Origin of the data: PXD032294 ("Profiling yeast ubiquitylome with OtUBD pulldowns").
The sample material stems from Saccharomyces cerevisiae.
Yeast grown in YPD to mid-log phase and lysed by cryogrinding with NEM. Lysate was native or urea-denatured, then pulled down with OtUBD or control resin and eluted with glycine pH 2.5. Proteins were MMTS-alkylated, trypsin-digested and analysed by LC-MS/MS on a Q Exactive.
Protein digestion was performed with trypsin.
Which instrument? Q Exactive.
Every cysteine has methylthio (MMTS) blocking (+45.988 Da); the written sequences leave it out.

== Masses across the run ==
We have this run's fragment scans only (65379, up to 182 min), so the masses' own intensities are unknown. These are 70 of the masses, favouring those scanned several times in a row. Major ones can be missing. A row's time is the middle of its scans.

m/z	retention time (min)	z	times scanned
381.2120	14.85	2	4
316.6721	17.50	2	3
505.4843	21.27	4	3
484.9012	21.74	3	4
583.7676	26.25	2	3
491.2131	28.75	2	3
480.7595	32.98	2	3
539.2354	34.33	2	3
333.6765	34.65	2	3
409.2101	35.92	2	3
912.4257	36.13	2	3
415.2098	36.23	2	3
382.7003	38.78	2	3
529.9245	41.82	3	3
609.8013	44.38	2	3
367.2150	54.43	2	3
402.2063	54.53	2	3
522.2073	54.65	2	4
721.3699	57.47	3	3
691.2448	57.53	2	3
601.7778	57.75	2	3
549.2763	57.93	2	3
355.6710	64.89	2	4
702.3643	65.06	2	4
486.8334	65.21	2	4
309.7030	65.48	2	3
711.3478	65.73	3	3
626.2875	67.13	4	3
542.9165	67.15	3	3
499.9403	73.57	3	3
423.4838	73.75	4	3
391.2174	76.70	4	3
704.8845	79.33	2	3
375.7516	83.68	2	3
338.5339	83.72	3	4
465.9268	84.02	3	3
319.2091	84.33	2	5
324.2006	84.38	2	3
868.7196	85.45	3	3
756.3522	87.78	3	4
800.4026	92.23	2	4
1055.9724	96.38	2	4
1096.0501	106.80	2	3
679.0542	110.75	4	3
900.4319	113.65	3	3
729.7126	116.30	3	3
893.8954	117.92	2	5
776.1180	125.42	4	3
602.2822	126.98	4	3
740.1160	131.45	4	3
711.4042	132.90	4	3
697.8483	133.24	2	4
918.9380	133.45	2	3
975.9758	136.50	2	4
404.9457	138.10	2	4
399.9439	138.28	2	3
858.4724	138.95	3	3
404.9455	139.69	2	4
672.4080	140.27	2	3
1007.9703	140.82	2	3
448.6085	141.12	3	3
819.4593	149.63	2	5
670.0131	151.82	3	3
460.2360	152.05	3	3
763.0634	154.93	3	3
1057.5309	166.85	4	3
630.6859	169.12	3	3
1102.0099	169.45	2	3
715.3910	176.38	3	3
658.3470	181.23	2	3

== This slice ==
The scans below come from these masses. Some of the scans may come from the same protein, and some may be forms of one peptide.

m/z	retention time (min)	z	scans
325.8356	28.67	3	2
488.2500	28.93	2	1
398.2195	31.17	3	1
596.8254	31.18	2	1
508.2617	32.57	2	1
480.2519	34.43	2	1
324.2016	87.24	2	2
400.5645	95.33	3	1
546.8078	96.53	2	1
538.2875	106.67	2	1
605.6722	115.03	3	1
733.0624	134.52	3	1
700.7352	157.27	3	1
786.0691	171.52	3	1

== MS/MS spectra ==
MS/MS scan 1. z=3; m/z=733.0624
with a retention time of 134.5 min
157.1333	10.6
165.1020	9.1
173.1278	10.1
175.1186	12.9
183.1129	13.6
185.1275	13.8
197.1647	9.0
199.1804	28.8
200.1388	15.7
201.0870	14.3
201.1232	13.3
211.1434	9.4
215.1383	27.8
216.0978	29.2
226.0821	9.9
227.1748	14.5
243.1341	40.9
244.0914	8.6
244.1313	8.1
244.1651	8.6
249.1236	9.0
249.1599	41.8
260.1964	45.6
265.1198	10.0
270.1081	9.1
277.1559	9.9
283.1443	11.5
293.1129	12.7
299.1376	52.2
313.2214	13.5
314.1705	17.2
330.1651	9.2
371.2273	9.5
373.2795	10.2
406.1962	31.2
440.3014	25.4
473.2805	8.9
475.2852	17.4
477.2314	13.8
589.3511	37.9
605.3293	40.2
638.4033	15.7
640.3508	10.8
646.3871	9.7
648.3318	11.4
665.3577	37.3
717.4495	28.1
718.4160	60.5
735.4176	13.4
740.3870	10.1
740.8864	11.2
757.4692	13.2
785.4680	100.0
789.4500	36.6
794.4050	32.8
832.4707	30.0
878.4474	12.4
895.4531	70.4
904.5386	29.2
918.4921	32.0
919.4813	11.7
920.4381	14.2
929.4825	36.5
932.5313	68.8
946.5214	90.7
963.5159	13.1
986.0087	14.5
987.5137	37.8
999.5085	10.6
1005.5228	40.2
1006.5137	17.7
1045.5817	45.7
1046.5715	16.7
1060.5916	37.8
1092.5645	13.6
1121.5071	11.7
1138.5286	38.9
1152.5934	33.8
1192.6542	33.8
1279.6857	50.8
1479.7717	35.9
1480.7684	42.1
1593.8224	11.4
Peptide matches: {"KAIEYIAESFVNDKSELLK": 0.99}
Ions assigned: b2-17 = 183.1129, b2 = 200.1388, y2 = 260.1964, b3 = 313.2214, int. AIE = 314.1705, int. SEL = 330.1651, y3 = 373.2795, int. IEY = 406.1962, int. AIEY = 477.2314, y5 = 589.3511, b5 = 605.3293, y11(2+) = 640.3508, y6 = 717.4495, b6 = 718.4160, y13(2+) = 740.3870, y13(2+)+i = 740.8864, b7 = 789.4500, y7 = 832.4707, b8 = 918.4921, y8-17 = 929.4825, y8 = 946.5214, b9-18 = 987.5137, b9 = 1005.5228, y9 = 1045.5817, b10 = 1152.5934, y10 = 1192.6542, y11 = 1279.6857, y13 = 1479.7717, y13+i = 1480.7684

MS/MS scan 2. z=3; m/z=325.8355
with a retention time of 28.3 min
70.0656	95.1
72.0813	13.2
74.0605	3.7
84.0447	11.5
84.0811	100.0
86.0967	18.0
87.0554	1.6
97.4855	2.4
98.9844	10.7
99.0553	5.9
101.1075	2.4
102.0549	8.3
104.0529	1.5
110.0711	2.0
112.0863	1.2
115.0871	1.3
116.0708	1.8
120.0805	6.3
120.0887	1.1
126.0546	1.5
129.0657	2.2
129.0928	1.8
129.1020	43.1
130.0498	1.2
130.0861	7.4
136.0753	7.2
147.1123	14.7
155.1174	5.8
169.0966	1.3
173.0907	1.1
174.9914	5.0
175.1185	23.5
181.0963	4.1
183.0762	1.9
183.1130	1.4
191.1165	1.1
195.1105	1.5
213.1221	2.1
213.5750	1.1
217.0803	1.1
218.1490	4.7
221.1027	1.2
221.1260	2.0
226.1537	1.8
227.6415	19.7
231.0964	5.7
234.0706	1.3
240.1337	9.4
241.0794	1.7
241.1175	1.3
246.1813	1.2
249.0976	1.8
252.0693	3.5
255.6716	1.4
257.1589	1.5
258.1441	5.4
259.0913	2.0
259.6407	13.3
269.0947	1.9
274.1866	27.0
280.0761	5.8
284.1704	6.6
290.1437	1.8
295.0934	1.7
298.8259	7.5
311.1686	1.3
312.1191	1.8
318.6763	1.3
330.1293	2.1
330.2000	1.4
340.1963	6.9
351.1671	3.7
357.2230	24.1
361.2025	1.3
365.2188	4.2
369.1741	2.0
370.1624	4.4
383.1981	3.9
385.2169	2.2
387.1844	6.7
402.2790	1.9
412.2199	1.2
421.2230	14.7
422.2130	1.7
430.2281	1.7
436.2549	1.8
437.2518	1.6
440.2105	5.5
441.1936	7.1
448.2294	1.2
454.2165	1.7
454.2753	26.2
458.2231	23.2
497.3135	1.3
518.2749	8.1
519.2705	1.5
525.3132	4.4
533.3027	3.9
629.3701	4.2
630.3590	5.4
Peptide matches: {"KEEAPM[Oxidation]VR": 0.99}
Ions assigned: Imm-P = 70.0656, Imm-V = 72.0813, Imm-E-18 = 84.0447, Imm-K-17 = 84.0811, a1 = 101.1075, Imm-E = 102.0549, Imm-M = 104.0529, Imm-R-17 = 112.0863, y1 = 175.1185, b4-17(2+) = 221.1027, y4-64(2+) = 227.6415, b2-18 = 240.1337, b2-17 = 241.1175, y2-17 = 257.1589, b2 = 258.1441, y4(2+) = 259.6407, y2 = 274.1866, int. EEA-18 = 312.1191, int. EEA = 330.1293, y6-17(2+) = 351.1671, y3-64 = 357.2230, b3-18 = 369.1741, b3-17 = 370.1624, b3 = 387.1844, y3 = 421.2230, a4 = 430.2281, b4-18 = 440.2105, b4-17 = 441.1936, y4-64 = 454.2753, b4 = 458.2231, y4 = 518.2749, y5-64 = 525.3132
Probable co-eluting peptide: SKKPPAFAK, 3+, precursor 325.20. Ions: y1 = 147.1123, y2 = 218.1490, y3 = 365.2188, y4 = 436.2549, y5 = 533.3027, y6 = 630.3590

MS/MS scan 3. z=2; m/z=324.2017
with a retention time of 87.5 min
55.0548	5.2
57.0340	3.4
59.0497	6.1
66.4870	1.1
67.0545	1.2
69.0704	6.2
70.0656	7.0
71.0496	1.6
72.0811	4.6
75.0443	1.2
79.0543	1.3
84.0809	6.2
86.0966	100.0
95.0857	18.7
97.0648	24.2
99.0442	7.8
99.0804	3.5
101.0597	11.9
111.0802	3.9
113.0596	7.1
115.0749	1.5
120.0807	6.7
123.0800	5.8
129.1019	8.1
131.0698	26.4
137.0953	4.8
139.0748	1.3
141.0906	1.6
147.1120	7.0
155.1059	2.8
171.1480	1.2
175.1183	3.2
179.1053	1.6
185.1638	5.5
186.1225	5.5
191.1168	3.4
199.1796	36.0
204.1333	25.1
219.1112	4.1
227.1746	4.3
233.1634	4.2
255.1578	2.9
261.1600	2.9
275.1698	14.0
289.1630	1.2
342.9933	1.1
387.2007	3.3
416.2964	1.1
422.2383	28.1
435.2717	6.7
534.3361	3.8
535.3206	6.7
Peptide matches: not identified

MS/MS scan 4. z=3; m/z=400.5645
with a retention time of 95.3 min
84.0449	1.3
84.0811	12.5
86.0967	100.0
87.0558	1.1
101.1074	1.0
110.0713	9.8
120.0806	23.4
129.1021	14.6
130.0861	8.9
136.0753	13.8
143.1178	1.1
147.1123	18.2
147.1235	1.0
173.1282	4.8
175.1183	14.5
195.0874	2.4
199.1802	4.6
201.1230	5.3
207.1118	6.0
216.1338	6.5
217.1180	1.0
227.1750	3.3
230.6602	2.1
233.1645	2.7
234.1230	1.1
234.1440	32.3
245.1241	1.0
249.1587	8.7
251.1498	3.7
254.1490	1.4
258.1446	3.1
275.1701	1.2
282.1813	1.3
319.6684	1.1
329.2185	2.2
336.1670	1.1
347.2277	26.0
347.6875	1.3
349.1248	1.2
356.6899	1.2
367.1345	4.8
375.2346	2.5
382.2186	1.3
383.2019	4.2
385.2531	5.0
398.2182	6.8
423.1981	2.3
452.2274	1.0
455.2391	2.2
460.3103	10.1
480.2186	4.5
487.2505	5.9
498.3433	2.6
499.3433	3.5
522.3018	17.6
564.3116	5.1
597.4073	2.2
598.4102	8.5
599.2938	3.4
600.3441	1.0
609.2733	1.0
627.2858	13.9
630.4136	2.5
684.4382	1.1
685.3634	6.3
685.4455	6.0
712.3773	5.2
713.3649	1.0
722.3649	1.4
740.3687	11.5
Peptide matches: {"FLHGN[Deamidated]GLILSK": 0.98}
Ions assigned: Imm-K-17 = 84.0811, Imm-L/I = 86.0967, Imm-K = 101.1074, Imm-H = 110.0713, Imm-F = 120.0806, y1-18 = 129.1021, y1-17 = 130.0861, y1 = 147.1123, int. LS-28 = 173.1282, int. HG = 195.0874, int. LI-28 = 199.1802, int. LS = 201.1230, y2-18 = 216.1338, y2-17 = 217.1180, int. LI = 227.1750, y4(2+) = 230.6602, a2 = 233.1645, y2 = 234.1440, int. LH = 251.1498, y3-18 = 329.2185, y3 = 347.2277, int. HGN[Deamidated]G = 367.1345, b3 = 398.2182, int. LHGN[Deamidated] = 423.1981, b4 = 455.2391, y4 = 460.3103, a6 = 599.2938, prec(2+) = 600.3441, b6-18 = 609.2733, b6 = 627.2858, y6 = 630.4136, a7 = 712.3773, b7-18 = 722.3649, b7 = 740.3687

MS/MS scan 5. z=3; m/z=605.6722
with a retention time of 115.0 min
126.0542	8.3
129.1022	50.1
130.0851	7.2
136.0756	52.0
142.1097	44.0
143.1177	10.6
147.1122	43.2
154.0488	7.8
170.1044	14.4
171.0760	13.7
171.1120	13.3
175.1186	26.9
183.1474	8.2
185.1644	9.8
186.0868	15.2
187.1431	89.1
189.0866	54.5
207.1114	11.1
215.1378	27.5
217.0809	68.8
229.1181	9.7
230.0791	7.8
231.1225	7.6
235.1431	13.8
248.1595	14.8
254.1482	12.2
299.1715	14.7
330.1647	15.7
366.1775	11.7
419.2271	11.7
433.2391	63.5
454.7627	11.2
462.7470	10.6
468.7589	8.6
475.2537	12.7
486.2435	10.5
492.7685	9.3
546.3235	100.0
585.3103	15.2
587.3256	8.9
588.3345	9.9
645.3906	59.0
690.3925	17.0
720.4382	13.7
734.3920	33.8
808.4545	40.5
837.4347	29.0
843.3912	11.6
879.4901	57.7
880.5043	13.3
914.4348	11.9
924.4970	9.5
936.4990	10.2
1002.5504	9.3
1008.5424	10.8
Peptide matches: {"SELLKHEVAYVLGQTK": 0.99}
Ions assigned: y1-18 = 129.1022, y1-17 = 130.0851, Imm-Y = 136.0756, int. VA-28 = 143.1177, y1 = 147.1122, int. VA = 171.1120, int. GQ = 186.0868, a2 = 189.0866, b2 = 217.0809, int. EV = 229.1181, y2 = 248.1595, int. LGQ = 299.1715, b3 = 330.1647, int. HEV = 366.1775, b7(2+) = 419.2271, y4 = 433.2391, b8(2+) = 468.7589, y5 = 546.3235, y6 = 645.3906, b6-18 = 690.3925, y7 = 808.4545, y8 = 879.4901

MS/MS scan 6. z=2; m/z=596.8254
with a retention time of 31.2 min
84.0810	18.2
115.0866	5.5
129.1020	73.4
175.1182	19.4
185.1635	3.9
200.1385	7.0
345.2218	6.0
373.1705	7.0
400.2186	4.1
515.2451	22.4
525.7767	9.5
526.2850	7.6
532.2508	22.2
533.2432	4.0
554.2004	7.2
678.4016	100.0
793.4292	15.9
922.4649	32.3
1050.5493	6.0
Peptide matches: {"AAKEDPHVAVR": 0.99}
Ions assigned: Imm-K-17 = 84.0810, a2 = 115.0866, y1 = 175.1182, int. AK = 200.1385, y3 = 345.2218, int. KED = 373.1705, b4 = 400.2186, b5 = 515.2451, y6 = 678.4016, y7 = 793.4292, y8 = 922.4649, y9 = 1050.5493

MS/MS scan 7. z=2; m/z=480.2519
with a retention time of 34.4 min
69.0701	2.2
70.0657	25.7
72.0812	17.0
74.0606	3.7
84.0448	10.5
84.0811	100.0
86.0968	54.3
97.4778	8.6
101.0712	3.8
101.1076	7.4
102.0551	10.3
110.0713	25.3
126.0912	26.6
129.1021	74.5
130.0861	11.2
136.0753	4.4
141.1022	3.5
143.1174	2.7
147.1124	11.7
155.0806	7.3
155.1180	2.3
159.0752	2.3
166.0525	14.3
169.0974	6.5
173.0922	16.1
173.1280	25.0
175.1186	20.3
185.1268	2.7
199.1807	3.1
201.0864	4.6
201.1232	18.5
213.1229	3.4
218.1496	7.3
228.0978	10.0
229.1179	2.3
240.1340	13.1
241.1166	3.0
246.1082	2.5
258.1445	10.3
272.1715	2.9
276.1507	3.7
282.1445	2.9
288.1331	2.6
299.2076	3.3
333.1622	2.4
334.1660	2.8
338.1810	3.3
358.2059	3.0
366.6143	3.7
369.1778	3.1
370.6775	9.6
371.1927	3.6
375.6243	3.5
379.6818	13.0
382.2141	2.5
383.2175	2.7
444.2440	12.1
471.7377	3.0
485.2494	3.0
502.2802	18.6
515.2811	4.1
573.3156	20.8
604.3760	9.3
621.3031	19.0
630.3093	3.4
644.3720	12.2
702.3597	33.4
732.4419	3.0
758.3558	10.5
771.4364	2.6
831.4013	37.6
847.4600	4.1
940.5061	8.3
Compared with scan 2, this peptide measures about 16.00 Da lighter. Recurring here: that scan's b2 and y1. Shifted by that mass: that scan's y4 to 502.2802.
Peptide matches: {"KEEAPMVR": 0.99}
Ions assigned: Imm-P = 70.0657, Imm-V = 72.0812, Imm-E-18 = 84.0448, Imm-K-17 = 84.0811, a1 = 101.1076, Imm-E = 102.0551, y1 = 175.1186, b2-18 = 240.1340, b2-17 = 241.1166, b2 = 258.1445, b3-18 = 369.1778, prec-17(2+) = 471.7377, y4-17 = 485.2494, y4 = 502.2802, y5 = 573.3156, y6 = 702.3597, y7 = 831.4013

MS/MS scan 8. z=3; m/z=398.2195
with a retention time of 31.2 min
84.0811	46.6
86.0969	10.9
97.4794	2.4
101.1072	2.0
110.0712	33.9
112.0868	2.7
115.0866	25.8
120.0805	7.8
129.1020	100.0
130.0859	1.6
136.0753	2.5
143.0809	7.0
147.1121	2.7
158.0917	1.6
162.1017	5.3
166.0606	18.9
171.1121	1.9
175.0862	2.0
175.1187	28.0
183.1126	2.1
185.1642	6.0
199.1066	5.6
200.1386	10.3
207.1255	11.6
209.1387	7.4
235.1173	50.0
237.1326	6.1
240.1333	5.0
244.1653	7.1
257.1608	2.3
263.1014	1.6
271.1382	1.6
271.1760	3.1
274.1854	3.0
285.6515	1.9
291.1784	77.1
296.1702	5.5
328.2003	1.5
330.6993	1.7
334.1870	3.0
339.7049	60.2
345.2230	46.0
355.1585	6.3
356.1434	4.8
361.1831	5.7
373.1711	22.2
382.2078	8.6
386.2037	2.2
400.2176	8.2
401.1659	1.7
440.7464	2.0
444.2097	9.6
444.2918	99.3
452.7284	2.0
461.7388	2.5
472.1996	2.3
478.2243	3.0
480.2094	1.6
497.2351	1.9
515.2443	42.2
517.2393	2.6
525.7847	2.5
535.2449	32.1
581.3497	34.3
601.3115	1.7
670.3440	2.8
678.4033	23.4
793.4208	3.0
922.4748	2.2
The same neutral mass as scan 6, at another charge and at about the same time. Shared peaks include that scan's b4, b5, y1, y3, y6, y7 and y8.
Peptide matches: {"AAKEDPHVAVR": 0.99}
Ions assigned: Imm-K-17 = 84.0811, Imm-K = 101.1072, Imm-H = 110.0712, Imm-R-17 = 112.0868, a2 = 115.0866, b2 = 143.0809, y1-17 = 158.0917, int. VA = 171.1121, y1 = 175.1187, int. AK = 200.1386, int. PH-28 = 207.1255, int. HV-28 = 209.1387, int. PH = 235.1173, int. HV = 237.1326, y2-17 = 257.1608, b3 = 271.1760, y2 = 274.1854, y5(2+) = 291.1784, y3-17 = 328.2003, int. PHV = 334.1870, y6(2+) = 339.7049, y3 = 345.2230, int. KED-18 = 355.1585, int. KED = 373.1711, b4-18 = 382.2078, b4 = 400.2176, int. AKED = 444.2097, y4 = 444.2918, y8(2+) = 461.7388, b5-18 = 497.2351, b5 = 515.2443, y9(2+) = 525.7847, y5 = 581.3497, y6 = 678.4033, y7 = 793.4208, y8 = 922.4748

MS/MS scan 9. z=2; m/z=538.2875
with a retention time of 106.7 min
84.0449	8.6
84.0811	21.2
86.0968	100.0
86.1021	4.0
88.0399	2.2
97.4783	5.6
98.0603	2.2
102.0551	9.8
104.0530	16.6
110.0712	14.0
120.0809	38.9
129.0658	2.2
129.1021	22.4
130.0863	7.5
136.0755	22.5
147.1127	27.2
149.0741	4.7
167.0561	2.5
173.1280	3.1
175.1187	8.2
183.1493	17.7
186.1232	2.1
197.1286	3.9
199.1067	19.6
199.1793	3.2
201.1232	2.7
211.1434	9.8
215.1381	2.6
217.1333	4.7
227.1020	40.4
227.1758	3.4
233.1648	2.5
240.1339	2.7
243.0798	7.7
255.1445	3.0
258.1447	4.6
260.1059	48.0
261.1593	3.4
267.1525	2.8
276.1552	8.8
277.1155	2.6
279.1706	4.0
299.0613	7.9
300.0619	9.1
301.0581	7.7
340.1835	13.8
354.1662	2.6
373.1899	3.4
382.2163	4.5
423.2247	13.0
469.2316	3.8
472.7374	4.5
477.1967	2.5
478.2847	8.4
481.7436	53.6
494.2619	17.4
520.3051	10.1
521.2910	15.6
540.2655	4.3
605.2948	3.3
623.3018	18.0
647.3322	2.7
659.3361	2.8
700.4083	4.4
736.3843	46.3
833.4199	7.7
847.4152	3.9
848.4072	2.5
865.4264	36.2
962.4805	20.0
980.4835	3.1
Peptide matches: {"LPEIEAFEK": 0.99}
Ions assigned: Imm-E-18 = 84.0449, Imm-K-17 = 84.0811, Imm-L/I = 86.0968, Imm-E = 102.0551, Imm-F = 120.0809, y1-18 = 129.1021, y1-17 = 130.0863, y1 = 147.1127, a2 = 183.1493, int. PE-28 = 199.1067, b2 = 211.1434, int. PE = 227.1020, y2-18 = 258.1447, y2 = 276.1552, int. FE = 277.1155, b3 = 340.1835, y3 = 423.2247, int. PEIE = 469.2316, y8-18(2+) = 472.7374, int. EAFE = 477.1967, y8(2+) = 481.7436, y4 = 494.2619, int. PEIEA = 540.2655, y5-18 = 605.2948, y5 = 623.3018, y6 = 736.3843, y7-18 = 847.4152, y7-17 = 848.4072, y7 = 865.4264, y8 = 962.4805

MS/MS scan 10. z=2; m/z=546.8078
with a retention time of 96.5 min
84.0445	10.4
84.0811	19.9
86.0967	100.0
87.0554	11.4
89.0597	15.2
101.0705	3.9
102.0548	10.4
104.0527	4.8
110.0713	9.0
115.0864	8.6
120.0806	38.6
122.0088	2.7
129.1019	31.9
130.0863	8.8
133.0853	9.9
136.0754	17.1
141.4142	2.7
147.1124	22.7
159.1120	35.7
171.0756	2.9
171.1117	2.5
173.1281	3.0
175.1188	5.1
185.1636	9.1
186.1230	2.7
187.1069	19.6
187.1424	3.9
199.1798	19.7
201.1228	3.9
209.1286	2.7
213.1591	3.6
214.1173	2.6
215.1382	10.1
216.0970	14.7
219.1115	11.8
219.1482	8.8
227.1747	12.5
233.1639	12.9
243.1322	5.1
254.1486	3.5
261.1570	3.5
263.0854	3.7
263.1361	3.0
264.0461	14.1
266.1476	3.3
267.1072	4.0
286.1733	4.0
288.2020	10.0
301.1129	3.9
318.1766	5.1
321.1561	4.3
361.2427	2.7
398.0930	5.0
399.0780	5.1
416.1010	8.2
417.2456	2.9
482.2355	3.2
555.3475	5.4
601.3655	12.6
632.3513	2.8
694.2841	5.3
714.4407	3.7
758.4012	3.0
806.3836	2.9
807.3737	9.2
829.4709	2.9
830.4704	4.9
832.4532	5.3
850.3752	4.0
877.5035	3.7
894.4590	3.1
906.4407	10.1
Peptide matches: {"TNYIALVGGGK": 0.99}
Ions assigned: Imm-K-17 = 84.0811, Imm-L/I = 86.0967, Imm-N = 87.0554, y1-18 = 129.1019, y1-17 = 130.0863, Imm-Y = 136.0754, y1 = 147.1124, y2-18 = 186.1230, y2-17 = 187.1069, y5(2+) = 209.1286, int. VGG = 214.1173, b2 = 216.0970, y3 = 261.1570, y4 = 318.1766, y5 = 417.2456, y7 = 601.3655, y8 = 714.4407, b7-17 = 758.4012, b8 = 832.4532, y9 = 877.5035

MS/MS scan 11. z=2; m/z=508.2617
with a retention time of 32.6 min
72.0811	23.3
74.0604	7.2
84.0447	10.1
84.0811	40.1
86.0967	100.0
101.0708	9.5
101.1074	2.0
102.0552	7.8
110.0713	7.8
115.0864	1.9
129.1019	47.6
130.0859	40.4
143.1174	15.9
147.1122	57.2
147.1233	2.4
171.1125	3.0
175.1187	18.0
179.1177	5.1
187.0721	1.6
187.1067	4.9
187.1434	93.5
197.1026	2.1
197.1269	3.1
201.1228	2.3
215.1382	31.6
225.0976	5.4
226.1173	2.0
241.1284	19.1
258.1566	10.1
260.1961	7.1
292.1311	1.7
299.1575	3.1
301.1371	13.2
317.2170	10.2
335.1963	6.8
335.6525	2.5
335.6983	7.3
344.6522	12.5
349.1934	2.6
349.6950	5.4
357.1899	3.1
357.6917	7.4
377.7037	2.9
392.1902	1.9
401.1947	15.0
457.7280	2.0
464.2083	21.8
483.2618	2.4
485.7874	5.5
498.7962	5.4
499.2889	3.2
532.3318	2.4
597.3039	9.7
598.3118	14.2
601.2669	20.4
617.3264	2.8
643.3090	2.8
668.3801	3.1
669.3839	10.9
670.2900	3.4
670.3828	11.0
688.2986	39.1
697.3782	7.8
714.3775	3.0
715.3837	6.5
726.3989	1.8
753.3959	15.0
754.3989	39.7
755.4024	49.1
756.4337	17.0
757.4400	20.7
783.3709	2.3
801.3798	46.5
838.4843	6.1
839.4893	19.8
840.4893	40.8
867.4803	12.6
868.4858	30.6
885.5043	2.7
Peptide matches: {"TILSHSSDR": 0.99}
Ions assigned: a1 = 74.0604, Imm-L/I = 86.0967, Imm-H = 110.0713, y1 = 175.1187, a2 = 187.1434, b2-18 = 197.1269, b2 = 215.1382, y5-18(2+) = 292.1311, y5(2+) = 301.1371, y6(2+) = 344.6522, y7-18(2+) = 392.1902, y7(2+) = 401.1947, y4 = 464.2083, y5 = 601.2669, y6-18 = 670.2900, y6 = 688.2986, y7-18 = 783.3709, y7 = 801.3798
Probable co-eluting peptide: TRPQNVGIK, 2+, precursor 506.80. Ions: y1 = 147.1122, b2 = 258.1566, y2 = 260.1961, y3 = 317.2170, b4 = 483.2618, b5 = 597.3039, b7 = 753.3959

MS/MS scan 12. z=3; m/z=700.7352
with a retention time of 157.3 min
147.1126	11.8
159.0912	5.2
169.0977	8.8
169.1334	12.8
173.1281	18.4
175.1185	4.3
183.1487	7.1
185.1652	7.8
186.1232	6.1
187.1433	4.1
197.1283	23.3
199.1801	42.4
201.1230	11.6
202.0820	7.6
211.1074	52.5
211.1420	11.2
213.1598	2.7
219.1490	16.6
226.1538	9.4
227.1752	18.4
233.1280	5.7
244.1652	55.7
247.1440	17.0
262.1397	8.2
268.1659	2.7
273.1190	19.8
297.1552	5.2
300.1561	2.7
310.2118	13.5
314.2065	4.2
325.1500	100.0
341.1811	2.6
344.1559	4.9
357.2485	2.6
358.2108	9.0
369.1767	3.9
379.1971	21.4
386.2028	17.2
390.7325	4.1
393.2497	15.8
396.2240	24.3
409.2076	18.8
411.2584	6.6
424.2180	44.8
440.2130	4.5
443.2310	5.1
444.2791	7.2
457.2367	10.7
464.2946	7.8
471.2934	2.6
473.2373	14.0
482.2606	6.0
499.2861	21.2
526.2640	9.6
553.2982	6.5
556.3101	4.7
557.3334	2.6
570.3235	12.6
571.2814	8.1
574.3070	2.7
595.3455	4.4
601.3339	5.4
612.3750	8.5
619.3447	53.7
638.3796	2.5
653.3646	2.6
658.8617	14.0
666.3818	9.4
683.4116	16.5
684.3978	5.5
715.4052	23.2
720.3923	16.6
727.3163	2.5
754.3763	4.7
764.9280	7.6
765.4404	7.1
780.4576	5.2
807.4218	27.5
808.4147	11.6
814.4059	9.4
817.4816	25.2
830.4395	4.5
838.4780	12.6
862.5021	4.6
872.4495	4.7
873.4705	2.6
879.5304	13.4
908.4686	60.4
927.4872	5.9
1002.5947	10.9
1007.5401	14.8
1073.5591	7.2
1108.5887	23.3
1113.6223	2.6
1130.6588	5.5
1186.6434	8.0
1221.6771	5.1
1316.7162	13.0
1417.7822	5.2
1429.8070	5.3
Peptide matches: {"IISNAIAPVITVTSTPLFDK": 0.99}
Ions assigned: y1 = 147.1126, a2 = 199.1801, b2 = 227.1752, y2 = 262.1397, int. APV = 268.1659, int. SNA = 273.1190, int. PVI = 310.2118, b3 = 314.2065, int. PLF = 358.2108, int. ISNA = 386.2028, y3 = 409.2076, int. PVIT = 411.2584, a5 = 471.2934, int. PLFD = 473.2373, b5-17 = 482.2606, b5 = 499.2861, b6-17 = 595.3455, y5-18 = 601.3339, b6 = 612.3750, y5 = 619.3447, b7-17 = 666.3818, b7 = 683.4116, y6 = 720.3923, b8 = 780.4576, y7 = 807.4218, b9-17 = 862.5021, b9 = 879.5304, y8 = 908.4686, y9 = 1007.5401, y10 = 1108.5887, y11 = 1221.6771, y13 = 1417.7822

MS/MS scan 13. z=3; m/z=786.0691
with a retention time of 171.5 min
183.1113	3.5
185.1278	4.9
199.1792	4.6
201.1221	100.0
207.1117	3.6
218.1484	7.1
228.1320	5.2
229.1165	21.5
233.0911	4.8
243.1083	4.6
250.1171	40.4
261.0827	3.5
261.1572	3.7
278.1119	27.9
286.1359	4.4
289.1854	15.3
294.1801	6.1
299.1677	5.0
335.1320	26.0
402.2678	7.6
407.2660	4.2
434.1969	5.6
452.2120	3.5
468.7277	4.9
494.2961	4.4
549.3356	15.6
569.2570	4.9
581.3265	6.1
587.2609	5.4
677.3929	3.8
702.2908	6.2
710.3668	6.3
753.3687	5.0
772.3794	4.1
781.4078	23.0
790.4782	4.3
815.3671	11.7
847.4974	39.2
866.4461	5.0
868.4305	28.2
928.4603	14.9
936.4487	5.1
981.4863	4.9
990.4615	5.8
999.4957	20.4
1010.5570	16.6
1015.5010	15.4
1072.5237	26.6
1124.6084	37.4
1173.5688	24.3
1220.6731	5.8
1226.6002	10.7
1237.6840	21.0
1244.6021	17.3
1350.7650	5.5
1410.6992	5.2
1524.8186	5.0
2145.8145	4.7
Peptide matches: {"DIGTDEAILALATGFSAESSLFK": 0.99}
Ions assigned: int. AI = 185.1278, a2 = 201.1221, b2 = 229.1165, int. LF = 261.1572, b3 = 286.1359, y2 = 294.1801, y3 = 407.2660, y4 = 494.2961, y5 = 581.3265, b7 = 702.2908, y6 = 710.3668, y7 = 781.4078, b8 = 815.3671, y8 = 868.4305, b9 = 928.4603, b10-18 = 981.4863, b10 = 999.4957, y9 = 1015.5010, y10 = 1072.5237, y11 = 1173.5688, y12-18 = 1226.6002, y12 = 1244.6021, y14-18 = 1410.6992
Probable co-eluting peptide: NYGVFLNQALINYGLQFLAAK, 3+, precursor 786.43. Ions: y2 = 218.1484, b2 = 278.1119, y3 = 289.1854, b3 = 335.1320, y4 = 402.2678, b4 = 434.1969, y5 = 549.3356, y6 = 677.3929, y7 = 790.4782, y8 = 847.4974, b8 = 936.4487, y9 = 1010.5570, y10 = 1124.6084, y11 = 1237.6840, y12 = 1350.7650

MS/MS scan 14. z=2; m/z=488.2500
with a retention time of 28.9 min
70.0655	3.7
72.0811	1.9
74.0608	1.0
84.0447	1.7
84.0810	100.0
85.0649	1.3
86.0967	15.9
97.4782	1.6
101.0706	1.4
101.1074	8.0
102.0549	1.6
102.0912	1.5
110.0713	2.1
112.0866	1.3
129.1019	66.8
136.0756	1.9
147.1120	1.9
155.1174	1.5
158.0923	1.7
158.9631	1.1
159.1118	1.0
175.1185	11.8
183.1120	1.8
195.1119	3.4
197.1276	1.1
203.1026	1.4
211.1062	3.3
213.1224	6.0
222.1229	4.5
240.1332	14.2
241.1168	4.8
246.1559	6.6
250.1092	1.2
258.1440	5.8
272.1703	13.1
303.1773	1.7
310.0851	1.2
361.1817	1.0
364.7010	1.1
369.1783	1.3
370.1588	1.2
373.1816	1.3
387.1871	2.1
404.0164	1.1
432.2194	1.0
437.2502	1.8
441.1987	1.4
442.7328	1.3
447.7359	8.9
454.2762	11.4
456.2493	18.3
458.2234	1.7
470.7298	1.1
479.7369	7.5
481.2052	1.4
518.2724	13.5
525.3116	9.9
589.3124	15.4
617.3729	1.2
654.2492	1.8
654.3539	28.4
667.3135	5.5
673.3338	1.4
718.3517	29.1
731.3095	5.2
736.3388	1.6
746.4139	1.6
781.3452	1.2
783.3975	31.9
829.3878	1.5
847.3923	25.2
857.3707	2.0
The same neutral mass as scan 2, at another charge. Recurring here: that scan's b2, b3, b4, y1 and y4.
Peptide matches: {"KEEAPM[Oxidation]VR": 0.99}
Ions assigned: Imm-P = 70.0655, Imm-V = 72.0811, Imm-E-18 = 84.0447, Imm-K-17 = 84.0810, a1 = 101.1074, Imm-E = 102.0549, Imm-R-17 = 112.0866, y1-17 = 158.0923, y1 = 175.1185, b2-18 = 240.1332, b2-17 = 241.1168, b2 = 258.1440, b3-18 = 369.1783, b3-17 = 370.1588, b3 = 387.1871, b4-17 = 441.1987, y4-64 = 454.2762, prec-64(2+) = 456.2493, b4 = 458.2234, prec-17(2+) = 479.7369, y4 = 518.2724, y5-64 = 525.3116, y5 = 589.3124, y6-64 = 654.3539, y6 = 718.3517, y7-64 = 783.3975, y7-18 = 829.3878, y7 = 847.3923

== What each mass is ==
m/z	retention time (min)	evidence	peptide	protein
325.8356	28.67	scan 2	KEEAPM[Oxidation]VR	LIA1
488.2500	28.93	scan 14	KEEAPM[Oxidation]VR	LIA1
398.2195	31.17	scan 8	AAKEDPHVAVR	LIA1
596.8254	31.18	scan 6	AAKEDPHVAVR	LIA1
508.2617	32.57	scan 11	TILSHSSDR	TYR1
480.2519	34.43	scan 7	KEEAPMVR	LIA1
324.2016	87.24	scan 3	not assigned	-
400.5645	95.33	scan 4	FLHGN[Deamidated]GLILSK	TRS85
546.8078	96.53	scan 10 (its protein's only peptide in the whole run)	TNYIALVGGGK	HSV2 (rests on one peptide)
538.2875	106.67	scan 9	LPEIEAFEK	TYR1
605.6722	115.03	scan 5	SELLKHEVAYVLGQTK	LIA1
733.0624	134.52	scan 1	KAIEYIAESFVNDKSELLK	LIA1
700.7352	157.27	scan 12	IISNAIAPVITVTSTPLFDK	TRS85
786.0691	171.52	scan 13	DIGTDEAILALATGFSAESSLFK	LIA1

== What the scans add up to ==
- Scans 1, 2, 5, 6, 7, 8, 13 and 14: 5 peptides of Deoxyhypusine hydroxylase (LIA1, P47120). These scans cover residues 60-89, 133-143, 214-236 and 262-269 of its 325 residues.
- Scans 4 and 12: 2 peptides of Trafficking protein particle complex III-specific subunit 85 (TRS85, P46944). These scans cover residues 30-49 and 658-668 of its 698 residues.
- Scans 9 and 11: 2 peptides of Prephenate dehydrogenase [NADP(+)] (TYR1, P20049). These scans cover residues 110-118 and 436-444 of its 452 residues.